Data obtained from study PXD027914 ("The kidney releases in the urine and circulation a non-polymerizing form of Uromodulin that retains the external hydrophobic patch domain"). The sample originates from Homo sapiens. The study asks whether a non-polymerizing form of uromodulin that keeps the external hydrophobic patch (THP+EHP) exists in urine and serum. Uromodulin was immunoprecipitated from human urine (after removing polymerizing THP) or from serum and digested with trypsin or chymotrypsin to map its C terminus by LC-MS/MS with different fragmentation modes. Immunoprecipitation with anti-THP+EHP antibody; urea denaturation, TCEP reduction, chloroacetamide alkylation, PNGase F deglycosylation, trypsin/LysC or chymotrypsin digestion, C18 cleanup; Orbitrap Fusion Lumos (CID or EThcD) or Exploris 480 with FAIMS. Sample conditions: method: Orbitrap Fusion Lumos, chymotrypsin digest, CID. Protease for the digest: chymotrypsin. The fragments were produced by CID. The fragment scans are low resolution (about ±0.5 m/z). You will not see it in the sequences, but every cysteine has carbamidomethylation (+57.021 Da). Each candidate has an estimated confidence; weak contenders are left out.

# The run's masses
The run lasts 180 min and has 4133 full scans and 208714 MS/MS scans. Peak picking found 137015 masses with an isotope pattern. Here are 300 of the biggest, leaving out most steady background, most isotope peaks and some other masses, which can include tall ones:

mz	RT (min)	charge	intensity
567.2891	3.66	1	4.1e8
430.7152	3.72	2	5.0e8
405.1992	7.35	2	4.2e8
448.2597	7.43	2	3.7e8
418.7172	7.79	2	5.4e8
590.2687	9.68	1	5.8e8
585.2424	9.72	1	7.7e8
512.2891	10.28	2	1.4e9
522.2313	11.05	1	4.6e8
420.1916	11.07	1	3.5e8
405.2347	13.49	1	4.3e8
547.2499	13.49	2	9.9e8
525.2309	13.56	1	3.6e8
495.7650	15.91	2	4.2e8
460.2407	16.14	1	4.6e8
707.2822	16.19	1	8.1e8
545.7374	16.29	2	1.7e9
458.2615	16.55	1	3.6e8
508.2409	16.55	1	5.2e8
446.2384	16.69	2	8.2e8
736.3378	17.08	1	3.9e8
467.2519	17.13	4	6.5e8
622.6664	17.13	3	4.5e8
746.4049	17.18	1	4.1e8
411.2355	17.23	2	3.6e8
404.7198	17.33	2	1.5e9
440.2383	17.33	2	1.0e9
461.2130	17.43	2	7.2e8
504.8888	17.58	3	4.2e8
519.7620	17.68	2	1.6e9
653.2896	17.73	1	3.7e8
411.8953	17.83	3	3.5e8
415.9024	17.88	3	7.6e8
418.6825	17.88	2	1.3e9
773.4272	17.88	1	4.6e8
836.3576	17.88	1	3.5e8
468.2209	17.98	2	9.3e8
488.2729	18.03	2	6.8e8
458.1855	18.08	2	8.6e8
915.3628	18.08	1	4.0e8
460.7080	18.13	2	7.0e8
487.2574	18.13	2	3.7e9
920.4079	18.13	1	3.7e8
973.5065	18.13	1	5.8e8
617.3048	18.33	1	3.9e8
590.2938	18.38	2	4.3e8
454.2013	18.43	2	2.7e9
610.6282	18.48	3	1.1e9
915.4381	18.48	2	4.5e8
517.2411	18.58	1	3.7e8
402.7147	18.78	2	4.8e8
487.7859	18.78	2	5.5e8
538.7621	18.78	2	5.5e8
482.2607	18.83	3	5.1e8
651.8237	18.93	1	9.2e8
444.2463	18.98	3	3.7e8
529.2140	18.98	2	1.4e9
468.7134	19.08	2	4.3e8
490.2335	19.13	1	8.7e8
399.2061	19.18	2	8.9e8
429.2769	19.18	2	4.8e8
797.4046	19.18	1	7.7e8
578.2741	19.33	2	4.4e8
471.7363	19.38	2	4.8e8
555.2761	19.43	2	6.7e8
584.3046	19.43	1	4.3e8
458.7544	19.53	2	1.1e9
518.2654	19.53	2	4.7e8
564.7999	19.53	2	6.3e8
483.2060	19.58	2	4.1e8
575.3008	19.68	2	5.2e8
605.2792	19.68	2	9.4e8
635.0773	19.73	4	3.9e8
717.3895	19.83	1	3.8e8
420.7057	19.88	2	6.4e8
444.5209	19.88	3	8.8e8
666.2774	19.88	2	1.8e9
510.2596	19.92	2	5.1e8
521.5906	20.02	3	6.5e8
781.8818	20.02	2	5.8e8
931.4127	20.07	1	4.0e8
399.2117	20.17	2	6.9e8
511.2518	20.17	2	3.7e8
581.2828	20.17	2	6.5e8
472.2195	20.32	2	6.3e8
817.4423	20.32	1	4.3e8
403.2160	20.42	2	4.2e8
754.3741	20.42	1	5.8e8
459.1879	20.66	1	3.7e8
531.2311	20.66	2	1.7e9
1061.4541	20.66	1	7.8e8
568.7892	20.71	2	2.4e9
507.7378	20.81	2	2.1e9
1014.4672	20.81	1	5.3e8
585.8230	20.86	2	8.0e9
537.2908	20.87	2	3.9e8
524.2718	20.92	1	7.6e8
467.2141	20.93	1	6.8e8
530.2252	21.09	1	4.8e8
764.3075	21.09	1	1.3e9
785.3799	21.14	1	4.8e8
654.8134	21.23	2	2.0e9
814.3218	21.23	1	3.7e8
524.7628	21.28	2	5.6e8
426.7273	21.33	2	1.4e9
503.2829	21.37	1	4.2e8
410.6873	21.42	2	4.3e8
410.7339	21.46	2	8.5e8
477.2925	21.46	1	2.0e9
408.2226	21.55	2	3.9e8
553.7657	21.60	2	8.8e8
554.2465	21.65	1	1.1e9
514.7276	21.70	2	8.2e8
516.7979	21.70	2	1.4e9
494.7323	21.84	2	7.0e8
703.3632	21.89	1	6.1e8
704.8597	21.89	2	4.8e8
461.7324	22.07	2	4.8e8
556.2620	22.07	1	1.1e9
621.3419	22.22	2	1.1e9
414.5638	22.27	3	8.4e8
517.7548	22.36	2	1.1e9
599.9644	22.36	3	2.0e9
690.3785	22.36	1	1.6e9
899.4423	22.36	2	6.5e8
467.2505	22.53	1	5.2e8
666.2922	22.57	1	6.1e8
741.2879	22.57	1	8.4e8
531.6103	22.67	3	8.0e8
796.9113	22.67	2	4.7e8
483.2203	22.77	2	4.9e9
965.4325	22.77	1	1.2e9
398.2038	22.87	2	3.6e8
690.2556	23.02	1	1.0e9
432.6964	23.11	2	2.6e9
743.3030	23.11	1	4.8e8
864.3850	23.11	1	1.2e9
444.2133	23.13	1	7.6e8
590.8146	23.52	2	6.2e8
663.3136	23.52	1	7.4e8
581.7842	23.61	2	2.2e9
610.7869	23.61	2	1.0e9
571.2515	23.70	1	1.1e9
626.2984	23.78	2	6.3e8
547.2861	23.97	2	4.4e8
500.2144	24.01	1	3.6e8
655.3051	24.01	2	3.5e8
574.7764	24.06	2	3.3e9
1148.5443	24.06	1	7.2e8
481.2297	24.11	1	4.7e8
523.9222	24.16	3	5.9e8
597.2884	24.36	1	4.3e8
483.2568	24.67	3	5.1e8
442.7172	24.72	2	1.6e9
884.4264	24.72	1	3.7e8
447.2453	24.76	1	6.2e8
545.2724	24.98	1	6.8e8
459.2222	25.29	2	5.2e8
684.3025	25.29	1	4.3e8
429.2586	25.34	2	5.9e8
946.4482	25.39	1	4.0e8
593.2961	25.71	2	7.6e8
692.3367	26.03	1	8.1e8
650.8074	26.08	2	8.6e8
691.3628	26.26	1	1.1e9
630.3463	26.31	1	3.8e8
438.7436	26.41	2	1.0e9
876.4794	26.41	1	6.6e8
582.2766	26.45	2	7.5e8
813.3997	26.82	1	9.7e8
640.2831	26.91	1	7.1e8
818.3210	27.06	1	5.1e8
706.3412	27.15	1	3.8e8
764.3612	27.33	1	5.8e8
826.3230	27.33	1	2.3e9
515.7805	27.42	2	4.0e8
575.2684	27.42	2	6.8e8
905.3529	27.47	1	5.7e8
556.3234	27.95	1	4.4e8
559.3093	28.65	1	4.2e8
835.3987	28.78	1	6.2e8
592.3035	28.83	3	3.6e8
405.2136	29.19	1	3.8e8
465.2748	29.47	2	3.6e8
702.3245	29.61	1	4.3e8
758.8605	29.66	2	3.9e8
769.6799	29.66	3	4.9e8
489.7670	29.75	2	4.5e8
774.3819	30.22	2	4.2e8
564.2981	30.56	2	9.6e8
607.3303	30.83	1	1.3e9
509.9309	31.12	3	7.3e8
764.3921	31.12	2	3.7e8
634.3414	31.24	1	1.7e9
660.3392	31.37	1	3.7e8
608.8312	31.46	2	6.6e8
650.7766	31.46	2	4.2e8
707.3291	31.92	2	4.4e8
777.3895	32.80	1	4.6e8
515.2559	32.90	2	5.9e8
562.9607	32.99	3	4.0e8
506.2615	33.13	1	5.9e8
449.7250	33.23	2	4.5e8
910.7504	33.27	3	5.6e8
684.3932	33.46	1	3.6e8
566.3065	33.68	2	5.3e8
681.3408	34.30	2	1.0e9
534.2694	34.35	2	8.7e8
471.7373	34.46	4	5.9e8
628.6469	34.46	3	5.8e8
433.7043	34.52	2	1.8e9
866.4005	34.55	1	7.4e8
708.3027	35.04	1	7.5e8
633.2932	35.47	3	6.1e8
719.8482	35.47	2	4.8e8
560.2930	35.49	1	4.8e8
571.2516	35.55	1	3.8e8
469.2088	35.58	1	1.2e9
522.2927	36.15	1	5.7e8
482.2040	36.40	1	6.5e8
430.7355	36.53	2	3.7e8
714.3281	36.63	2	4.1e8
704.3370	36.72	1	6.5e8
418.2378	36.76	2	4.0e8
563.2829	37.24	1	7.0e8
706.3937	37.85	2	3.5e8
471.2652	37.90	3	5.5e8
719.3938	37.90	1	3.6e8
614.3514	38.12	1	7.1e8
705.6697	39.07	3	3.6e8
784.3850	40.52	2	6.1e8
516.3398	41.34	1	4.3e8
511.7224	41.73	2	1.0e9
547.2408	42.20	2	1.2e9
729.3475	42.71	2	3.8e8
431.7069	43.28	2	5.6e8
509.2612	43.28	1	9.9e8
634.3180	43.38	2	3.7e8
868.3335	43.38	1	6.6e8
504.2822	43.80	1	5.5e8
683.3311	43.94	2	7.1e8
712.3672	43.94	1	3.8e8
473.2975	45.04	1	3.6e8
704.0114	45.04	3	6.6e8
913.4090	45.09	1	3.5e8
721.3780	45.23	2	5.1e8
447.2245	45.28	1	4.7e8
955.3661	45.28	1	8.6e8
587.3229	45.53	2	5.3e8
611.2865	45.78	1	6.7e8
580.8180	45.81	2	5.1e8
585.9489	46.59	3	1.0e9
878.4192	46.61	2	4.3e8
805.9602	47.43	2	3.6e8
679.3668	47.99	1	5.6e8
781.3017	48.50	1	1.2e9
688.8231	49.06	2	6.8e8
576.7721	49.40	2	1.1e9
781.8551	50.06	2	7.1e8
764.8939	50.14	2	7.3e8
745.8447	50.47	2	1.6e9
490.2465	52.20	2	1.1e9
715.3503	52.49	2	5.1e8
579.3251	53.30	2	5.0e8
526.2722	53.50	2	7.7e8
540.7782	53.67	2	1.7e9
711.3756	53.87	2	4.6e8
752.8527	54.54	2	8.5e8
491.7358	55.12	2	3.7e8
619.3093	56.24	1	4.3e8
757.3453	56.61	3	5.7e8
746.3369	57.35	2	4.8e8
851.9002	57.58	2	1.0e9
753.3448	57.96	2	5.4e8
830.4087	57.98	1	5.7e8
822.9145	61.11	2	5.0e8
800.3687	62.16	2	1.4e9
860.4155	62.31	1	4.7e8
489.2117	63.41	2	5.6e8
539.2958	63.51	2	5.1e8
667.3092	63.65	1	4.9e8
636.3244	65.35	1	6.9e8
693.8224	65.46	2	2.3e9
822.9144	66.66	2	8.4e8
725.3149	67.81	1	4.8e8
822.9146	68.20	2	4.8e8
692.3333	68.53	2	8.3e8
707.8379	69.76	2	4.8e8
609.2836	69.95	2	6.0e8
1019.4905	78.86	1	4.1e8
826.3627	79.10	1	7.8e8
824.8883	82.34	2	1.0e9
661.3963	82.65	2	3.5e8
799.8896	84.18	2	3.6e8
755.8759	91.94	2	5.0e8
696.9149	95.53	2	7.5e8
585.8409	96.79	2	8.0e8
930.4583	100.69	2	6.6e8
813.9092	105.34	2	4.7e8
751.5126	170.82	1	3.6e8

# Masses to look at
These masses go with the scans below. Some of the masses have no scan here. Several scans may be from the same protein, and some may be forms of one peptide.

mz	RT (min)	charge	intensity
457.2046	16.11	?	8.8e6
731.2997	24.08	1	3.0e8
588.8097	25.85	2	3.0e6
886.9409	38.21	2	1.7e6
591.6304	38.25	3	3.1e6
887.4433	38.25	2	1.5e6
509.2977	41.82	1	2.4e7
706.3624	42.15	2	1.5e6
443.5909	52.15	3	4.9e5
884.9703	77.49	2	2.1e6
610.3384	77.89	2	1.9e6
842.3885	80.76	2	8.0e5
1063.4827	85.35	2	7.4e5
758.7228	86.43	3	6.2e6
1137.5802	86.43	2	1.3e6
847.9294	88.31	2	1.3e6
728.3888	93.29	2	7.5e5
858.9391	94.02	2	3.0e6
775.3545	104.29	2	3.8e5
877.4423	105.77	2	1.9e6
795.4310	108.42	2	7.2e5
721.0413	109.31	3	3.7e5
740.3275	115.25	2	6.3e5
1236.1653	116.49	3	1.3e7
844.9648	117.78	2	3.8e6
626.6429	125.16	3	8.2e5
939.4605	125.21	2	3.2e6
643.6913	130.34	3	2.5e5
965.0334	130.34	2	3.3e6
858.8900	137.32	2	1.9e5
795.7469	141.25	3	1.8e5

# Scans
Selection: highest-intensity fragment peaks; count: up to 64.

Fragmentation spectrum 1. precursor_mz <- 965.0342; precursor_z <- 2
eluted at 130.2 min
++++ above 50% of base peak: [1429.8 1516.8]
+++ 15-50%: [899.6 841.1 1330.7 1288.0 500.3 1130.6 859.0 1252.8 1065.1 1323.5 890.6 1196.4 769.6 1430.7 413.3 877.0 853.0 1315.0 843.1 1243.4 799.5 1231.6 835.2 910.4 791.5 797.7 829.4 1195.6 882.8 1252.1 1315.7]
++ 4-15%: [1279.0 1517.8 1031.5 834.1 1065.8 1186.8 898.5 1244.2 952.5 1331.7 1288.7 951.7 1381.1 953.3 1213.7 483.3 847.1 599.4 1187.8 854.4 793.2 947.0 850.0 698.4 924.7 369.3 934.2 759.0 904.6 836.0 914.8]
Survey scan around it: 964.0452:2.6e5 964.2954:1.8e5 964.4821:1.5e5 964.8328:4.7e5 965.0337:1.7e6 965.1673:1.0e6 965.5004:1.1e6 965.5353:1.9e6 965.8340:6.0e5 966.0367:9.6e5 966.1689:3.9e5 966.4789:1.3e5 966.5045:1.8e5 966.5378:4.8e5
Putative peptide: YIDPEKGDIVTVVSPALL
Probability: 0.99
Other candidates: none close
Protein: Cadherin-13 (CDH13, P55290)
What each peak is:
y4 413.3
y5-17 483.3
y5 500.3
y6 599.4
y7 698.4
y15^2+ 769.6
y8 799.5
b16^2+ 843.1
y9 898.5
b17^2+ 899.6
b9 1031.5
b10 1130.6
b11 1231.6
b12 1330.7
b12 M+1 1331.7
b13 1429.8
b13 M+1 1430.7
b14 1516.8
b14 M+1 1517.8

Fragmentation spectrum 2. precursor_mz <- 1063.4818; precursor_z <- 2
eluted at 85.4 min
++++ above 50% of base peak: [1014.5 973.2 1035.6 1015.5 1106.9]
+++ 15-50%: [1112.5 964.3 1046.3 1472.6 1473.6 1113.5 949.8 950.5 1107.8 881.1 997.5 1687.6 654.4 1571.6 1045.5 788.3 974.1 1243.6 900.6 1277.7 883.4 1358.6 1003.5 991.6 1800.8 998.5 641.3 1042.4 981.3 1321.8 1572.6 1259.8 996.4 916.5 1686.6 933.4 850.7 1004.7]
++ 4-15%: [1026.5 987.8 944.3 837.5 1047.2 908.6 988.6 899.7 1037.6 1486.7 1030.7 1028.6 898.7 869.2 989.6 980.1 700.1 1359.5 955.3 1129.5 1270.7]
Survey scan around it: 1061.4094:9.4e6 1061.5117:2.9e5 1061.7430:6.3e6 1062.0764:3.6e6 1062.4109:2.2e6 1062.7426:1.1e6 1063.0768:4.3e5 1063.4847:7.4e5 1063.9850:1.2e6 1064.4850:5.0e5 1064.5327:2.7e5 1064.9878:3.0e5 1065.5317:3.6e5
Putative peptide: VQVLDVNDNDPEFDKSEY
Probability: 0.99
Other candidates: none close
Protein: Protocadherin alpha-11 (PCDHA11, Q9Y5I1)
What each peak is:
y5 641.3
b6 654.4
y6 788.3
b8 883.4
y15^2+ 900.6
b16^2+ 908.6
y16^2+ 949.8
b17^2+ 973.2
b9 997.5
b9 M+1 998.5
y8 1014.5
y8 M+1 1015.5
b10 1112.5
b10 M+1 1113.5
y9 1129.5
y10 1243.6
y11 1358.6
y11 M+1 1359.5
y12 1472.6
y12 M+1 1473.6
y13 1571.6
y13 M+1 1572.6
y14 1686.6

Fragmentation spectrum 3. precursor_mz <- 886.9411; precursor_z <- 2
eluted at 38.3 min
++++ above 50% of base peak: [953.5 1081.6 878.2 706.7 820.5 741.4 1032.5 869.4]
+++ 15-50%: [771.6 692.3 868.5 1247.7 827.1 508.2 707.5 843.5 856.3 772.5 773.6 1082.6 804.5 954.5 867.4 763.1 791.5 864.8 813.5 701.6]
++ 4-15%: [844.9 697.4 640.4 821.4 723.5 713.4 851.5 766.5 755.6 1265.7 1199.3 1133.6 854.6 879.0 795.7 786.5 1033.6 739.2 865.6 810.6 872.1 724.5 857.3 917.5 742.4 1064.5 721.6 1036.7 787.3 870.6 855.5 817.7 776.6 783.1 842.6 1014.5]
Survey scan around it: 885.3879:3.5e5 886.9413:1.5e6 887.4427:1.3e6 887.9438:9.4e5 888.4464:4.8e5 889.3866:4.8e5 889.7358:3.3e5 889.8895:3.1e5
Putative peptide: NIRQQTPDKPSPNMF
Probability: 0.99
Other candidates: none close
Protein: Cadherin-13 (CDH13, P55290)
What each peak is:
y4 508.2
b5 640.4
y6 692.3
a6 713.4
b6-18 723.5
b6 741.4
b6 M+1 742.4
y7 820.5
prec-18^2+ 878.2
y8-18 917.5
b8 953.5
b8 M+1 954.5
y9-18 1014.5
y9 1032.5
y9 M+1 1033.6
b9 1081.6
b9 M+1 1082.6
y10 1133.6
b11-18 1247.7
b11 1265.7

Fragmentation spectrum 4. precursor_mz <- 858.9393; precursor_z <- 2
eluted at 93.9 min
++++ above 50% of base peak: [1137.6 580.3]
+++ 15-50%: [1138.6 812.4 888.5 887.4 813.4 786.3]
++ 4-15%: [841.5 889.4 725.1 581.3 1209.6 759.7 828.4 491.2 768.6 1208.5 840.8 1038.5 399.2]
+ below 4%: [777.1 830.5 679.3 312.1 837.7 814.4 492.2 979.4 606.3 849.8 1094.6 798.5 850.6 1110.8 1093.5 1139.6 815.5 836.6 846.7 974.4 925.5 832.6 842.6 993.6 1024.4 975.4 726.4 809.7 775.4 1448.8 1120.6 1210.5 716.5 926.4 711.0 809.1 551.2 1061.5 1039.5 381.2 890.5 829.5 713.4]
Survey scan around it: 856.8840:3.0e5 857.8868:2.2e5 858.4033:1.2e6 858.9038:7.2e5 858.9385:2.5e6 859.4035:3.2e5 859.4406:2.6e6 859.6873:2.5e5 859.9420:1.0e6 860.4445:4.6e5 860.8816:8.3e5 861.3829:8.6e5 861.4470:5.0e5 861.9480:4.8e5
Putative peptide: IKVENEDPLVPDVSY
Probability: 0.99
Other candidates: none close
Protein: Cadherin-13 (CDH13, P55290)
What each peak is:
y5 580.3
y5 M+1 581.3
y6 679.3
b6 713.4
b13^2+ 725.1
b7 828.4
b7 M+1 829.5
y8 889.4
y8 M+1 890.5
b9 1038.5
b9 M+1 1039.5
b10 1137.6
b10 M+1 1138.6
b13 1448.8

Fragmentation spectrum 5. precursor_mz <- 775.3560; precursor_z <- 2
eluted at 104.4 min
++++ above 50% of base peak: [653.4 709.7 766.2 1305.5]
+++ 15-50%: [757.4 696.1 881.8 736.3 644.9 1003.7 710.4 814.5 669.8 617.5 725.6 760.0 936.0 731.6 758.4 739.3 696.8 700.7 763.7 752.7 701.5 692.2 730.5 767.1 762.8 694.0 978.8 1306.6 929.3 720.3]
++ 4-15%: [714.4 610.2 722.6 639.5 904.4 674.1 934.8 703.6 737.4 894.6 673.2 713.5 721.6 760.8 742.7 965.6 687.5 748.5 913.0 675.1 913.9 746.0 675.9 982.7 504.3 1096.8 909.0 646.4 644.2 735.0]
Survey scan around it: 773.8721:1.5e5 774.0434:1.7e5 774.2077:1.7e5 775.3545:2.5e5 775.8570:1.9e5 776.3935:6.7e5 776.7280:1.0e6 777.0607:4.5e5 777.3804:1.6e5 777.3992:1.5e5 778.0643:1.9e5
Putative peptide: TAFDADDPATDNALL
Probability: 0.85
Other candidates: none close
Protein: Cadherin-13 (CDH13, P55290)
What each peak is:
y6 646.4
b7 736.3
b7 M+1 737.4
prec-18^2+ 766.2
y8 814.5
b9 904.4
y9 929.3
b13 1305.5
b13 M+1 1306.6

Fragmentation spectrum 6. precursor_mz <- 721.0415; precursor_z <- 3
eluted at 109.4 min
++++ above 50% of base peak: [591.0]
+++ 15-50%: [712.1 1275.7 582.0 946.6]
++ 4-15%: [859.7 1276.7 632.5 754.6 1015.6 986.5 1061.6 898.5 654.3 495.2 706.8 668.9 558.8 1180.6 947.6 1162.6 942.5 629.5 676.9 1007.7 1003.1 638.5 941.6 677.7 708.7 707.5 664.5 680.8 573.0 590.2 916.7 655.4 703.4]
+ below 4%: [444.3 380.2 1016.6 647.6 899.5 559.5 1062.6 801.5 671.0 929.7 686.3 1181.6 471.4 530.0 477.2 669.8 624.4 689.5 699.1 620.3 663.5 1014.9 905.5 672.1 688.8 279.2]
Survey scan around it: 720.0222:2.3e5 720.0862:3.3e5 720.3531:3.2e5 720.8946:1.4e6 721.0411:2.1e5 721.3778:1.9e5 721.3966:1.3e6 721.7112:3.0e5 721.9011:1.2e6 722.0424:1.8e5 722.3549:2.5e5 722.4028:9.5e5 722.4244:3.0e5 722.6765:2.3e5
Putative peptide: HLEHNNLEEFPFPLPKSL
Probability: 0.99
Other candidates: none close
Protein: Osteomodulin (OMD, Q99983)
What each peak is:
b3 380.2
y4 444.3
b9^2+ 558.8
b10^2+ 632.5
y6 654.3
y6 M+1 655.4
b11^2+ 680.8
b12^2+ 754.6
y7 801.5
b14^2+ 859.7
y8 898.5
y8 M+1 899.5
b17^2+ 1015.6

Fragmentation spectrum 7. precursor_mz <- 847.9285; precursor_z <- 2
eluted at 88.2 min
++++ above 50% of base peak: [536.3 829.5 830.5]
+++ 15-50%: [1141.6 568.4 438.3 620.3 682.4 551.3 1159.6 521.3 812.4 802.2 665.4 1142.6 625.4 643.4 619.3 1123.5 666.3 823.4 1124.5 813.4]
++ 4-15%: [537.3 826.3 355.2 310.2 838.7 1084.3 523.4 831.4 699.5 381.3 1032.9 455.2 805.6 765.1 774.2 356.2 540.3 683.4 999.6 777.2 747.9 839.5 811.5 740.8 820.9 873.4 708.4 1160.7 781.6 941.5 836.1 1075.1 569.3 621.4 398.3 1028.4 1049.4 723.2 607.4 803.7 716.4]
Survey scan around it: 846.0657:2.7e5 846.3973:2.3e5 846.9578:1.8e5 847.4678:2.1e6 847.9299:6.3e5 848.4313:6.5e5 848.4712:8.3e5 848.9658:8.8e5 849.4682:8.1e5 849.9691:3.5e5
Putative peptide: LSLEN[Deamidated]NSISSIPEKY
Probability: 0.35
Other candidates: LSLENN[Deamidated]SISSIPEKY (0.20)
Protein: Osteomodulin (OMD, Q99983), if the peptide is right
What each peak is (best match):
y2 310.2
y4 536.3
y4 M+1 537.3
b5-18 540.3
y13^2+ 747.9
y7 823.4
b9-18 941.5
b10-18 1028.4
b11-18 1141.6
b11 1159.6
b11 M+1 1160.7

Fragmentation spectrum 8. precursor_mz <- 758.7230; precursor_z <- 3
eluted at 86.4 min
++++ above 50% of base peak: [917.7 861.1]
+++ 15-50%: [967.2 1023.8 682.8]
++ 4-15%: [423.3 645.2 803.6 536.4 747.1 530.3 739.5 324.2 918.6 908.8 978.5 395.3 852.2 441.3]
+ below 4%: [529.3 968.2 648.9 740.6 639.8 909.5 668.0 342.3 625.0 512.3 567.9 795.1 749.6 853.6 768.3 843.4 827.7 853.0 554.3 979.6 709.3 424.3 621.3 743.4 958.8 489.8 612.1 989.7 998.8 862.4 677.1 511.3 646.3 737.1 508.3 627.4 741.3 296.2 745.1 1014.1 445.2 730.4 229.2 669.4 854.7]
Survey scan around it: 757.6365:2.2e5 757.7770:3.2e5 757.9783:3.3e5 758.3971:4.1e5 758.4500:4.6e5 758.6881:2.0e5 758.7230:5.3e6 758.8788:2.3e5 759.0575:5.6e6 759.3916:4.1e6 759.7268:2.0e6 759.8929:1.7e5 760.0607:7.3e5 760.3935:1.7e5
Putative peptide: EVIVIDQNDNRPIFREGPY
Probability: 0.99
Other candidates: none close
Protein: Cadherin-13 (CDH13, P55290)
What each peak is:
b3-18 324.2
b3 342.3
b4-18 423.3
b4-18 M+1 424.3
b4 441.3
b5-18 or y13^3+ 536.4
y9^2+ 567.9
y10^2+ 625.0
y16^3+ 645.2
b11^2+ 648.9
y11^2+ or y17^3+ 682.8
y12^2+ 739.5
y6 768.3
y13^2+ 803.6
b14^2+ 827.7
y14^2+ 861.1
y15^2+ 917.7
y16^2+ 967.2
y8 978.5
y8 M+1 979.6
y17^2+ 1023.8

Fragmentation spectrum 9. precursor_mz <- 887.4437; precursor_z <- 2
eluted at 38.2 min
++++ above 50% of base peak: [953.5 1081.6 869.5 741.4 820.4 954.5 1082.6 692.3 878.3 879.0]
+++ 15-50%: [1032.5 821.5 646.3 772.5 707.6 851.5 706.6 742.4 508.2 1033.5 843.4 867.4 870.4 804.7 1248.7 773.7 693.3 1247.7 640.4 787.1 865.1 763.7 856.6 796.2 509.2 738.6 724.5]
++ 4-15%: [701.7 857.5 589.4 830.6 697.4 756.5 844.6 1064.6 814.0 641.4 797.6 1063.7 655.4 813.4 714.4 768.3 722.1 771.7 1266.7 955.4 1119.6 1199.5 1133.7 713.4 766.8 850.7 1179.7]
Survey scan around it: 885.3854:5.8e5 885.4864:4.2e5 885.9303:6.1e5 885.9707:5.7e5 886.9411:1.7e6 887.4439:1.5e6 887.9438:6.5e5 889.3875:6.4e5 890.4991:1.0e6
Putative peptide: NIRQQTPDKPSPNMF as its M+1 isotope
Probability: 0.99
Other candidates: none close
Protein: Cadherin-13 (CDH13, P55290)
What each peak is:
y4 508.2
b5 640.4
y6 692.3
y6 M+1 693.3
a6 713.4
b6-17 724.5
b6 741.4
b6 M+1 742.4
y7 820.4
y7 M+1 821.5
prec-18^2+ 878.3
b8 953.5
b8 M+1 954.5
y9 1032.5
y9 M+1 1033.5
b9-17 1064.6
b9 1081.6
b9 M+1 1082.6
y10 1133.7
b11-18 1247.7
b11-17 1248.7

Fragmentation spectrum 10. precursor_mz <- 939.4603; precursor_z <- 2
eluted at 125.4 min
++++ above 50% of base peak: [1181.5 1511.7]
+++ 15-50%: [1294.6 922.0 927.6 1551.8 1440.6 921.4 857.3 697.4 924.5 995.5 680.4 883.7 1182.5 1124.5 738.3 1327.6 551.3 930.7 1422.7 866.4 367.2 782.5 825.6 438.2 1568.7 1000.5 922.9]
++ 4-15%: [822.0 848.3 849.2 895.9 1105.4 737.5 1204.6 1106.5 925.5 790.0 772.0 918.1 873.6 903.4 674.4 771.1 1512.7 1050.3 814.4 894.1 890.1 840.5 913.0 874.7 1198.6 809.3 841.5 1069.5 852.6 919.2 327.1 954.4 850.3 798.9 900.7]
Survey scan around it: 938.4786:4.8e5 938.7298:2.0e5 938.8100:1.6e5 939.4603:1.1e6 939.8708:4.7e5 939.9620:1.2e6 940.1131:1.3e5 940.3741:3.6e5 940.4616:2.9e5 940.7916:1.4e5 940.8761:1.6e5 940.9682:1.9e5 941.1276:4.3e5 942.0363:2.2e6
Putative peptide: NLVEQLGEADEELAGKY
Probability: 0.99
Other candidates: none close
Protein: N-acylglucosamine 2-epimerase (RENBP, P51606)
What each peak is:
b3 327.1
y3 367.2
y4 or b4-18 438.2
y5 551.3
y6 or b6-17 680.4
b6 697.4
b7-17 737.5
y7 809.3
b8-17 866.4
y8 924.5
y8 M+1 925.5
prec-18^2+ 930.7
b9 954.4
y9 995.5
b10 1069.5
y10 1124.5
y11 1181.5
y11 M+1 1182.5
b11 1198.6
y12 1294.6
b12 1327.6
y13 1422.7
b13 1440.6
b14 1511.7
b14 M+1 1512.7
y14 1551.8
b15 1568.7

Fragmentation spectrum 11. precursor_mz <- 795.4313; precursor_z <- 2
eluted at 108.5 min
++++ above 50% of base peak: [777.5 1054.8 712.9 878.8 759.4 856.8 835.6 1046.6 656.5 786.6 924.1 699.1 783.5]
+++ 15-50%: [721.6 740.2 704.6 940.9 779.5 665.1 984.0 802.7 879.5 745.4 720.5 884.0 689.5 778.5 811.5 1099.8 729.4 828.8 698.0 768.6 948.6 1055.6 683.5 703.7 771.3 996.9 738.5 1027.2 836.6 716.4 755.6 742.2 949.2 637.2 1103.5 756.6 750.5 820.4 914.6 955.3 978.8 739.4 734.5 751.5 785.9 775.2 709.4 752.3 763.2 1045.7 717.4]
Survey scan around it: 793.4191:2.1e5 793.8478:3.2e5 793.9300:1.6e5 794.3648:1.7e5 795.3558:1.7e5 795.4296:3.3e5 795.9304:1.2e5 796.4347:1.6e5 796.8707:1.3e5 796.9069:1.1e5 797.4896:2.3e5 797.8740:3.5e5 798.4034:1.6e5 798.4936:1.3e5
Putative peptide: IVGGKDIQGSLQDIF
Probability: 0.99
Other candidates: none close
Protein: Cadherin-13 (CDH13, P55290)
What each peak is:
b7 683.5
y7 779.5
prec-18^2+ 786.6
b8 811.5
b10 955.3

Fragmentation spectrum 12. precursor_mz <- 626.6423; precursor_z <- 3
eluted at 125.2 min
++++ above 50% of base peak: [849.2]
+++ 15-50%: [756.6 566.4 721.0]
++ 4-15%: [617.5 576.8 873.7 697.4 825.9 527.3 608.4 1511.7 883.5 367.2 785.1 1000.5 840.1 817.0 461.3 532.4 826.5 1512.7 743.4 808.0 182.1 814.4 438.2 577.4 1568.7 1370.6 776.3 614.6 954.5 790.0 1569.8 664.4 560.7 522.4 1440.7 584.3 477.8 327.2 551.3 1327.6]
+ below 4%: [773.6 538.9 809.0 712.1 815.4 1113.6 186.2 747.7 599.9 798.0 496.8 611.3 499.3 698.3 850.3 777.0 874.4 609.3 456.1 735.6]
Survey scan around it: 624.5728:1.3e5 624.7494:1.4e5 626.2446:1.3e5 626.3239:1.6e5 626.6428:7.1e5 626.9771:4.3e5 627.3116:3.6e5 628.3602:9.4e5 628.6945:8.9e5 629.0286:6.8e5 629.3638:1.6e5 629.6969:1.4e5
Same neutral mass as scan 10, at another charge and at about the same time. The peaks in common include scan 10's b6, b9, b12, b13, b14, b15, y3 and y5.
Putative peptide: NLVEQLGEADEELAGKY
Probability: 0.99
Other candidates: none close
Protein: N-acylglucosamine 2-epimerase (RENBP, P51606)
What each peak is:
y1 182.1
b3 327.2
y3 367.2
b4 456.1
b9^2+ 477.8
y5 551.3
b5 584.3
b11^2+ 599.9
b12^2+ 664.4
b6 697.4
b6 M+1 698.3
b13^2+ 721.0
b14^2+ 756.6
b15^2+ 785.1
y15-18^2+ 817.0
y15^2+ 825.9
b16-18^2+ 840.1
b16^2+ 849.2
y16-18^2+ 873.7
b8 883.5
b9 954.5
b12 1327.6
b13 1440.7
b14 1511.7
b14 M+1 1512.7
b15 1568.7
b15 M+1 1569.8

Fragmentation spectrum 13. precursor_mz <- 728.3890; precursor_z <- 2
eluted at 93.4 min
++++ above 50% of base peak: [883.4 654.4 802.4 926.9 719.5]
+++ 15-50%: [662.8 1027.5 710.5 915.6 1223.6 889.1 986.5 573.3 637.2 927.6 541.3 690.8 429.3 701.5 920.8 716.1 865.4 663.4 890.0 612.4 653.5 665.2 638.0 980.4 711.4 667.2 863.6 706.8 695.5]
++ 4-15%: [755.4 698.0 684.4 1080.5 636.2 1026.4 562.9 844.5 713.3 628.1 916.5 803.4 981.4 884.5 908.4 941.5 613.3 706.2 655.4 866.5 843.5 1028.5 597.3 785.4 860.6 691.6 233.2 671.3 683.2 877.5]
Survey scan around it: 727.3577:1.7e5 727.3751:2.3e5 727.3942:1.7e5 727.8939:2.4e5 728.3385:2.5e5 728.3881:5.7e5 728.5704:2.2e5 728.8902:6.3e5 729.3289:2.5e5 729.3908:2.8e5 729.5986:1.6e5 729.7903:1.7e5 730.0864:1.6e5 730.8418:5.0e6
Putative peptide: AEPGSVITQGSPVTL
Probability: 0.90
Other candidates: none close
Protein: Leukocyte immunoglobulin-like receptor subfamily A member 1 (LILRA1, O75019) (or a close relative)
What each peak is:
y2 233.2
y4 429.3
b6 541.3
y6 573.3
b7 654.4
b7 M+1 655.4
y7-17 684.4
y7 701.5
prec-18^2+ 719.5
b8 755.4
y8 802.4
y8 M+1 803.4
b9-18 865.4
b9 883.4
b9 M+1 884.5
y9 915.6
y9 M+1 916.5
b11 1027.5
b11 M+1 1028.5
b13 1223.6

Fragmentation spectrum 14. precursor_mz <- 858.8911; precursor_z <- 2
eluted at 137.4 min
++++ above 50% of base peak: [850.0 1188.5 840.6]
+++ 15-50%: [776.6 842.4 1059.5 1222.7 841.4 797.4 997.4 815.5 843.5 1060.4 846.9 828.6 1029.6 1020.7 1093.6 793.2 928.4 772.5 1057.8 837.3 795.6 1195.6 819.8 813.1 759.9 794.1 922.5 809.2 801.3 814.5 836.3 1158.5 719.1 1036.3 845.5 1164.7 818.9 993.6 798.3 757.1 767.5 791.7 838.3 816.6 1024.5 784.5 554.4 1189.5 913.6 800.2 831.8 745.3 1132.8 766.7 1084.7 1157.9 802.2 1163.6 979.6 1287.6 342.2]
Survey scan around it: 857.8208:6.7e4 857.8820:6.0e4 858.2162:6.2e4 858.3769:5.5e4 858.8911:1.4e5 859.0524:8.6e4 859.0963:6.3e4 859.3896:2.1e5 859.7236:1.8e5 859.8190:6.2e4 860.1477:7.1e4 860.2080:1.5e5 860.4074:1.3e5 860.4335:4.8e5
Putative peptide: QTEAVEMMDQIVHW
Probability: 0.99
Other candidates: none close
Protein: N-acylglucosamine 2-epimerase (RENBP, P51606)
What each peak is:
y2 or b3-17 342.2
y4 554.4
y6 797.4
y6 M+1 798.3
prec-18^2+ 850.0
y7 928.4
y8 1059.5
y8 M+1 1060.4
b10 1163.6
y9 1188.5
y9 M+1 1189.5
y10 1287.6

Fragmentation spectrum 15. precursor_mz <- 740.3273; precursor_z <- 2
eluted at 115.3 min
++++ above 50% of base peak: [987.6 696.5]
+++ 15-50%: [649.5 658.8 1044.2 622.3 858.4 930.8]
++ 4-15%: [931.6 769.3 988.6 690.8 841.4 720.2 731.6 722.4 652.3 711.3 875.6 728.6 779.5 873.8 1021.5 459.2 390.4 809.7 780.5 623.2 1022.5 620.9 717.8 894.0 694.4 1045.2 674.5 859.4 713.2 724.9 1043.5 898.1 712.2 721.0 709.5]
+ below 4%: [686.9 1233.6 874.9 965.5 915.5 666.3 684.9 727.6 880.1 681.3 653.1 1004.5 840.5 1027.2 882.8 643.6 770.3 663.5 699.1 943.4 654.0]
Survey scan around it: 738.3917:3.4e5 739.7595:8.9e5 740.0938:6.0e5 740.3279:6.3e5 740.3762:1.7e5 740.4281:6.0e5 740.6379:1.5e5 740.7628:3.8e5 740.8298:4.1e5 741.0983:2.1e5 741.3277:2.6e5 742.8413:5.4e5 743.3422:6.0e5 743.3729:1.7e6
Putative peptide: DVNEGPVFYPDPM
Probability: 0.98
Other candidates: none close
Protein: Cadherin-13 (CDH13, P55290)
What each peak is:
y4 459.2
y5 622.3
y5 M+1 623.2
b7-17 694.4
b7 711.3
b7 M+1 712.2
prec-18^2+ 731.6
y6 769.3
y6 M+1 770.3
b8-17 841.4
b8 858.4
b8 M+1 859.4
y8 965.5
b9 1021.5
b11 1233.6

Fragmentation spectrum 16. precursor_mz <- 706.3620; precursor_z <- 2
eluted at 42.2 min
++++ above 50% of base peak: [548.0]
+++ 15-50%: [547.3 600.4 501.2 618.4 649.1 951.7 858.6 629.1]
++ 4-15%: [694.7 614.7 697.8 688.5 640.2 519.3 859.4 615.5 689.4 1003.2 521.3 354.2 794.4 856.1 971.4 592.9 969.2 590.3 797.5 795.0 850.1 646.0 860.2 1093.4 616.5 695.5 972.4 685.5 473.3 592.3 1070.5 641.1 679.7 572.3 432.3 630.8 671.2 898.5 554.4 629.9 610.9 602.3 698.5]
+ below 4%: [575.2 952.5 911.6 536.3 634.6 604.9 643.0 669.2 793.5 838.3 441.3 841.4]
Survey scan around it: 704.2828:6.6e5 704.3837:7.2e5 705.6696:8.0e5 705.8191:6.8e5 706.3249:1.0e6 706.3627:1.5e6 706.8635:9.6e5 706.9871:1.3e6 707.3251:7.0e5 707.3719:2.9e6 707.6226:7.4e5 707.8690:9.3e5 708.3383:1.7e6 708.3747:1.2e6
Putative peptide: EVIVIDQNDNRP
Probability: 0.99
Other candidates: none close
Protein: Cadherin-13 (CDH13, P55290)
What each peak is:
b4 441.3
y4 501.2
b5 554.4
b11^2+ 649.1
prec-18^2+ 697.8
b7 797.5
y7-17 841.4
y7 858.6
b8 911.6
y8 971.4
y8 M+1 972.4
y9 1070.5

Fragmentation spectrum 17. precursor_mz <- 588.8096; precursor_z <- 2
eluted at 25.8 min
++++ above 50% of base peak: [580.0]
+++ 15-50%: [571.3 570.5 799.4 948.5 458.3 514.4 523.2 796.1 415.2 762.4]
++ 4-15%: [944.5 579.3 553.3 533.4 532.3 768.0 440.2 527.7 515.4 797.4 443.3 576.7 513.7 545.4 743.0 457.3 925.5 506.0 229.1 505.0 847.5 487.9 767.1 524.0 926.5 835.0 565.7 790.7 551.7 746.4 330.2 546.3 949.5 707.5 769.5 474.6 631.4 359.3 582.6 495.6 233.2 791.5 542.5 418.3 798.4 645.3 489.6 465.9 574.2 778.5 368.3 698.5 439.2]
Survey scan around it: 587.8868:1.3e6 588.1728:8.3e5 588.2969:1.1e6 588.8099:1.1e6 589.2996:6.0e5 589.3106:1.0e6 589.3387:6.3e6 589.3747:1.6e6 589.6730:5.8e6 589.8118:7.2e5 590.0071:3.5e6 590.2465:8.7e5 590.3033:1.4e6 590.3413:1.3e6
Putative peptide: VETTDVNGKTL
Probability: 0.99
Other candidates: none close
Protein: Cadherin-13 (CDH13, P55290)
What each peak is:
b2 229.1
y2 233.2
b3 330.2
y4 418.3
y5 532.3
prec-18^2+ 580.0
y6 631.4
b6 645.3
y7 746.4
b8-17 799.4
y8 847.5
b9 944.5
y9 948.5
y9 M+1 949.5

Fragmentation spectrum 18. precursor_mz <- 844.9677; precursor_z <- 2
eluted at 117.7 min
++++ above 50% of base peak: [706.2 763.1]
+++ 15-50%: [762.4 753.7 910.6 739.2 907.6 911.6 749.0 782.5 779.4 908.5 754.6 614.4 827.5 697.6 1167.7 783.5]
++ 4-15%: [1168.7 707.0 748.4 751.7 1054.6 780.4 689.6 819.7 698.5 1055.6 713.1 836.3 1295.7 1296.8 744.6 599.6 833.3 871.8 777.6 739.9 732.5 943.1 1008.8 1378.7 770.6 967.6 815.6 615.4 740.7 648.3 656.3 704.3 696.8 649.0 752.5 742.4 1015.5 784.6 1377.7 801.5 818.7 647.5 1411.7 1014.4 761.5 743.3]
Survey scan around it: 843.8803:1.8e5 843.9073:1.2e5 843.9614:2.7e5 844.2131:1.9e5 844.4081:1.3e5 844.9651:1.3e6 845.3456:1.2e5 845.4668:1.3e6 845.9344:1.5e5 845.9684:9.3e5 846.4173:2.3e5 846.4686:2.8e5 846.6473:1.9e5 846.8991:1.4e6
Relative to scan 11, this peptide measures about 99.07 Da heavier. Shared peaks include that scan's y7. Moved by the same mass: that scan's b7 to 782.5 (b8 here), b8 to 910.6 (b9 here), b10 to 1054.6 (b11 here).
Putative peptide: VIVGGKDIQGSLQDIF
Probability: 0.99
Other candidates: none close
Protein: Cadherin-13 (CDH13, P55290)
What each peak is:
y13^2+ 689.6
y6-18 704.3
b14^2+ 706.2
y14^2+ 739.2
b15^2+ or y7-17 762.4
y7 779.4
y7 M+1 780.4
b8 782.5
b8 M+1 783.5
prec-18^2+ 836.3
y8 907.6
y8 M+1 908.5
b9 910.6
b9 M+1 911.6
b10 967.6
b11 1054.6
b11 M+1 1055.6
b12 1167.7
b13 1295.7
b13 M+1 1296.8
y13 1377.7

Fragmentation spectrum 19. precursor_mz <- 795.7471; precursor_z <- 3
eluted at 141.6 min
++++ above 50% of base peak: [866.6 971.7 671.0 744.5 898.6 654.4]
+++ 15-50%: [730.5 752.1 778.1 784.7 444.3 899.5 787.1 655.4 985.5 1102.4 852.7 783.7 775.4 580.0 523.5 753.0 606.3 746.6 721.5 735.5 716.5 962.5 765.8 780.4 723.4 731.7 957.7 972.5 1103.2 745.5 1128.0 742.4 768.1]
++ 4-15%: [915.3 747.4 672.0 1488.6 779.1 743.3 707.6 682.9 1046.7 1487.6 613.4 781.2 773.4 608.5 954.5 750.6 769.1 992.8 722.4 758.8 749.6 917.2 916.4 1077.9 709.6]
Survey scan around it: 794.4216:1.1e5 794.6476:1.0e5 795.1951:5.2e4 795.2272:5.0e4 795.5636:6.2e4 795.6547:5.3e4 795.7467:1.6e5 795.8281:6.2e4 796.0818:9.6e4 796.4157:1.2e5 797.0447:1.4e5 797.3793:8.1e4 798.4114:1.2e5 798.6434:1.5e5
Relative to scan 6, this peptide measures about 224.12 Da heavier. Shared peaks include scan 6's y4, y6 and y8. Shifted by that mass, divided by the ion's charge: that scan's b9^2+ to 671.0 (b11^2+ here), b10^2+ to 744.5 (b12^2+ here), b12^2+ to 866.6 (b14^2+ here), b14^2+ to 971.7 (b16^2+ here), b17^2+ to 1128.0 (b19^2+ here).
Putative peptide: [Gln->pyro-Glu]-QLHLEHNNLEEFPFPLPKSL
Probability: 0.90
Other candidates: none close
Protein: Osteomodulin (OMD, Q99983)
What each peak is:
y4 444.3
b10^2+ 606.3
y6 654.4
y6 M+1 655.4
b11^2+ 671.0
b6-18 or b18^3+ 723.4
b12-18^2+ 735.5
b12^2+ 744.5
b19^3+ 752.1
y13^2+ 765.8
b14^2+ 866.6
y8 898.6
y8 M+1 899.5
b15^2+ 915.3
b16-18^2+ 962.5
b16^2+ 971.7
b19^2+ 1128.0
b12 1487.6
b12 M+1 1488.6

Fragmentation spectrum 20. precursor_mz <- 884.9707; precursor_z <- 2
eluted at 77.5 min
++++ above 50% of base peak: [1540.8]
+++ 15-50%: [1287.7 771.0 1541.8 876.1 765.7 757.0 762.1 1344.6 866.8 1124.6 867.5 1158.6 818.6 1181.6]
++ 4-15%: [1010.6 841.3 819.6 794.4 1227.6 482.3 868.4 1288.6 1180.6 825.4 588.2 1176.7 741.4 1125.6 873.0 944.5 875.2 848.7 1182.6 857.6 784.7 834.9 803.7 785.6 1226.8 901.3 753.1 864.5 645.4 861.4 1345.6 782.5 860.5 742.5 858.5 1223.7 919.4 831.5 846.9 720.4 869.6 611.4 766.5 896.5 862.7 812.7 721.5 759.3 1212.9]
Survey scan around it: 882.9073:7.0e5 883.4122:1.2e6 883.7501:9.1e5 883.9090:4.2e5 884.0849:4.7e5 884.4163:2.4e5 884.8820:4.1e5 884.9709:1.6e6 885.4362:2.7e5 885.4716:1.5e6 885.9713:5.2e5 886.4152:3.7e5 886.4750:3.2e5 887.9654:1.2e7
Relative to scan 17, this peptide measures about 592.32 Da heavier. Recurring here: scan 17's b6 and b9. Shifted by that mass: that scan's y2 to 825.4 (y8 here), y4 to 1010.6 (y10 here), y5 to 1124.6 (y11 here), y6 to 1223.7 (y12 here), y9 to 1540.8 (y15 here).
Putative peptide: VETTDVNGKTLEGPVPL
Probability: 0.95
Other candidates: none close
Protein: Cadherin-13 (CDH13, P55290)
What each peak is:
y5 482.3
y6 611.4
b6 645.4
y14^2+ 720.4
b7-18 741.4
b7 759.3
y15^2+ or b15^2+ 771.0
y8 825.4
prec-18^2+ 876.1
b9 944.5
y10 1010.6
y11 1124.6
y11 M+1 1125.6
b11 1158.6
y12 1223.7
b12 1287.7
b12 M+1 1288.6
b13 1344.6
b13 M+1 1345.6
y15 1540.8
y15 M+1 1541.8

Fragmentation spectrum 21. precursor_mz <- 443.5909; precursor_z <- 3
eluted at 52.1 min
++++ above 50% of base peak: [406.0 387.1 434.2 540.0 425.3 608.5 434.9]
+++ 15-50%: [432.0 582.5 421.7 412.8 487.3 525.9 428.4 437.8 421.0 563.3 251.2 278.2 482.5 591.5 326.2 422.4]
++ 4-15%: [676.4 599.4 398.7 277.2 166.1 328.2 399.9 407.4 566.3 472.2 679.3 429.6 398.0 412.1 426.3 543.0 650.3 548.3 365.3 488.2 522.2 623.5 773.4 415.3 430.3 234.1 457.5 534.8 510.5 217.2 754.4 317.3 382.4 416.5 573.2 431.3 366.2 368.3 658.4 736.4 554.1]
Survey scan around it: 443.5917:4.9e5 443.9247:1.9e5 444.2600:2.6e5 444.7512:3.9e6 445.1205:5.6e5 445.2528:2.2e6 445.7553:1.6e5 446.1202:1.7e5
Putative peptide: LHDSLLKDKIF
Probability: 0.99
Other candidates: none close
Protein: Osteomodulin (OMD, Q99983)
What each peak is:
y1 166.1
b2 251.2
y5^2+ 326.2
y6^2+ 382.4
y10^3+ 406.0
y3 407.4
prec-18^3+ 437.8
y8^2+ 482.5
y4 522.2
b9^2+ 525.9
y9^2+ 540.0
b5 566.3
b10^2+ 582.5
y10^2+ 608.5
y5 650.3
b6 679.3

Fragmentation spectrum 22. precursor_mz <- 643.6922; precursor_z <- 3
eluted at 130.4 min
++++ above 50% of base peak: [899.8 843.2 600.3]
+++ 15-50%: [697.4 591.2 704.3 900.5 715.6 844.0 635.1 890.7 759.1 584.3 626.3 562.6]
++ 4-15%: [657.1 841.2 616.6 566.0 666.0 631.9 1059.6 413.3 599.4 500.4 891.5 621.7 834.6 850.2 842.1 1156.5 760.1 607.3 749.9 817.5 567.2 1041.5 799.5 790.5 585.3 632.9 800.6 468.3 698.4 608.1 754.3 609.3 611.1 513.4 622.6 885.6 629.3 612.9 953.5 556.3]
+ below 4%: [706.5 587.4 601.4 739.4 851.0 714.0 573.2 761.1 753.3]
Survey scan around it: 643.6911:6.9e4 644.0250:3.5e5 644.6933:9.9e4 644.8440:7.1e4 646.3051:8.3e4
Same neutral mass as scan 1, in a different charge state and at about the same time. The peaks in common include that scan's b16^2+, b17^2+, y4, y5, y6 and y8.
Putative peptide: YIDPEKGDIVTVVSPALL
Probability: 0.90
Other candidates: none close
Protein: Cadherin-13 (CDH13, P55290)
What each peak is:
y4 413.3
y5 500.4
b10^2+ 566.0
y6 599.4
b5-18 600.3
b5-18 M+1 601.4
b11^2+ 616.6
b12^2+ 666.0
b13^2+ 715.6
b14^2+ 759.1
y8 799.5
b16^2+ 843.2
b17-18^2+ 890.7
b17^2+ 899.8

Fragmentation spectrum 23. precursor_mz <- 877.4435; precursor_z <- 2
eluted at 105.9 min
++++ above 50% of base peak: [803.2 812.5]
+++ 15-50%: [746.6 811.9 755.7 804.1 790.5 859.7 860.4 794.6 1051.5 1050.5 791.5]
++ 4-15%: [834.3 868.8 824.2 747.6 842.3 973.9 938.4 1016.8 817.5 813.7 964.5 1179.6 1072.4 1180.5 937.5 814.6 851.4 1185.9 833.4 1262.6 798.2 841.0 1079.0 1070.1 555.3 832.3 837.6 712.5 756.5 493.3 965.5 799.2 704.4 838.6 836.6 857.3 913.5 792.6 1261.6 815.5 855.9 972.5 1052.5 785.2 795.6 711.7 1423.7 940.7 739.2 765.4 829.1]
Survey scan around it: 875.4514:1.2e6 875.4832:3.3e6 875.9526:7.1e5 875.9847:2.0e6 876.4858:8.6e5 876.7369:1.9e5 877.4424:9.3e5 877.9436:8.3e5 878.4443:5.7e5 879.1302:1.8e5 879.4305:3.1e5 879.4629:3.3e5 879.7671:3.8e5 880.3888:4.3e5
Putative peptide: HINQPAEFIEDQSIL
Probability: 0.99
Other candidates: none close
Protein: Cadherin-13 (CDH13, P55290)
What each peak is:
b4 493.3
y6 704.4
b7 790.5
b14^2+ 811.9
y7 817.5
b8 937.5
y8 964.5
y8 M+1 965.5
b9 1050.5
b10 1179.6
y11 1261.6

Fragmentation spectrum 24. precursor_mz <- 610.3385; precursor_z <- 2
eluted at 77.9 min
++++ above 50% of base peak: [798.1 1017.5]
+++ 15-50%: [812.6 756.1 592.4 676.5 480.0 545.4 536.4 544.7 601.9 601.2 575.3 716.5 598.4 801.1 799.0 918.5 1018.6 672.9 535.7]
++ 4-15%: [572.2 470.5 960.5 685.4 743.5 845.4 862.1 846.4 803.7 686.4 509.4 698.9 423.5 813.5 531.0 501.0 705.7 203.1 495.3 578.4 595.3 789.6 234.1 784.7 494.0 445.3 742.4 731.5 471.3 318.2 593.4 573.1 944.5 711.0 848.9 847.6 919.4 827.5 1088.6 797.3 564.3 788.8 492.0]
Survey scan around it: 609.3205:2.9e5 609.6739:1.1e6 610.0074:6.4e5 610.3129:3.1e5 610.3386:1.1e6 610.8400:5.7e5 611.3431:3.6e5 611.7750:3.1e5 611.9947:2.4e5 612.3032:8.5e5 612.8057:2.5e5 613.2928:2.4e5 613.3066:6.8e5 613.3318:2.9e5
Putative peptide: FKVNSDGGLVAL
Probability: 0.98
Other candidates: none close
Protein: Cadherin-13 (CDH13, P55290)
What each peak is:
y2 203.1
b10^2+ 509.4
prec-18^2+ 601.2
y9-18 827.5
y9 845.4
b9 918.5
b9 M+1 919.4
y10 944.5
b10 1017.5
b10 M+1 1018.6
b11 1088.6

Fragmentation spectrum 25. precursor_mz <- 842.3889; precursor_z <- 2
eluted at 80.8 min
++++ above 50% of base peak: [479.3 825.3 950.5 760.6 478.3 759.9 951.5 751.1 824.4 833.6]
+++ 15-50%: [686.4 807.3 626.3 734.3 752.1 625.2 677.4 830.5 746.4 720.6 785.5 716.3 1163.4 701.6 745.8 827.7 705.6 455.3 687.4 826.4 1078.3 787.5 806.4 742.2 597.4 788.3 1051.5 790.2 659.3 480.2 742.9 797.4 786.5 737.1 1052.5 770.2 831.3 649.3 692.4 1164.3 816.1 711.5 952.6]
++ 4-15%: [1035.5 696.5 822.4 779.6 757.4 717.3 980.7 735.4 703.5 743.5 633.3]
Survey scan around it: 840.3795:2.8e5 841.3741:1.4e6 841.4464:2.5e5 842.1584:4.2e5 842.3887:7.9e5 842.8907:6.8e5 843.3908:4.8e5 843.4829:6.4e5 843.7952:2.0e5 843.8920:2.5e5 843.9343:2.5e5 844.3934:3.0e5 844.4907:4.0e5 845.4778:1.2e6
Putative peptide: EDLDCTPGFQQKVF
Probability: 0.99
Other candidates: none close
Protein: Cadherin-13 (CDH13, P55290)
What each peak is:
b4-18 455.3
b5 633.3
y5 649.3
b6-18 716.3
b6-18 M+1 717.3
y12^2+ 720.6
b6 734.3
b6 M+1 735.4
b13^2+ 759.9
prec-18^2+ 833.6
y8 950.5
y8 M+1 951.5
b9 1035.5
y9 1051.5
b10 1163.4
b10 M+1 1164.3

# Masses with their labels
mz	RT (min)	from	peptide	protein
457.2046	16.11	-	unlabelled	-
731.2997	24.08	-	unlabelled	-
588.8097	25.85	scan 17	VETTDVNGKTL	CDH13
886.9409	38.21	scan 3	NIRQQTPDKPSPNMF	CDH13
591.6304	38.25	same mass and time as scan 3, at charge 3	NIRQQTPDKPSPNMF	CDH13
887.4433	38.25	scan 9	NIRQQTPDKPSPNMF as its M+1 isotope	CDH13
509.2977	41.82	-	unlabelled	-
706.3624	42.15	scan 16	EVIVIDQNDNRP	CDH13
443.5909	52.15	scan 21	LHDSLLKDKIF	OMD
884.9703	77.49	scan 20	VETTDVNGKTLEGPVPL	CDH13
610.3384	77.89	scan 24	FKVNSDGGLVAL	CDH13
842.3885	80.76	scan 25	EDLDCTPGFQQKVF	CDH13
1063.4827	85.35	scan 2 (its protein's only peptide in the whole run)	VQVLDVNDNDPEFDKSEY	PCDHA11 (rests on one peptide)
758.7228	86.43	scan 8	EVIVIDQNDNRPIFREGPY	CDH13
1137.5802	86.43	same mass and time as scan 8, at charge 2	EVIVIDQNDNRPIFREGPY	CDH13
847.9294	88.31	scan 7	LSLEN[Deamidated]NSISSIPEKY (only a guess)	OMD, if the peptide is right
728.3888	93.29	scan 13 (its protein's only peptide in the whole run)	AEPGSVITQGSPVTL	LILRA1 (or a close relative) (rests on one peptide)
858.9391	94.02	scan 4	IKVENEDPLVPDVSY	CDH13
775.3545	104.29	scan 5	TAFDADDPATDNALL	CDH13
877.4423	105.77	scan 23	HINQPAEFIEDQSIL	CDH13
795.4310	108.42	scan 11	IVGGKDIQGSLQDIF	CDH13
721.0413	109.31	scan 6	HLEHNNLEEFPFPLPKSL	OMD
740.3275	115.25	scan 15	DVNEGPVFYPDPM	CDH13
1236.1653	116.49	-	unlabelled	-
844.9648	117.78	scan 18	VIVGGKDIQGSLQDIF	CDH13
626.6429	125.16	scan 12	NLVEQLGEADEELAGKY	RENBP
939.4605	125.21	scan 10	NLVEQLGEADEELAGKY	RENBP
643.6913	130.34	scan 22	YIDPEKGDIVTVVSPALL	CDH13
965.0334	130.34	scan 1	YIDPEKGDIVTVVSPALL	CDH13
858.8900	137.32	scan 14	QTEAVEMMDQIVHW	RENBP
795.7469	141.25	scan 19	[Gln->pyro-Glu]-QLHLEHNNLEEFPFPLPKSL	OMD

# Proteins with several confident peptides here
- Scans 1, 3, 4, 5, 8, 9, 11, 15, 16, 17, 18, 20, 22, 23, 24 and 25: 14 peptides of Cadherin-13 (CDH13, P55290). These scans cover residues 23-51, 73-84, 110-125, 215-250, 268-282, 285-317, 442-456 and 470-482 of its 713 residues.
- Scans 6, 19 and 21: 3 peptides of Osteomodulin (OMD, Q99983). These scans cover residues 145-164 and 198-208 of its 421 residues. Scan 7 may belong here too.
- Scans 10, 12 and 14: 2 peptides of N-acylglucosamine 2-epimerase (RENBP, P51606). These scans cover residues 154-167 and 197-213 of its 427 residues.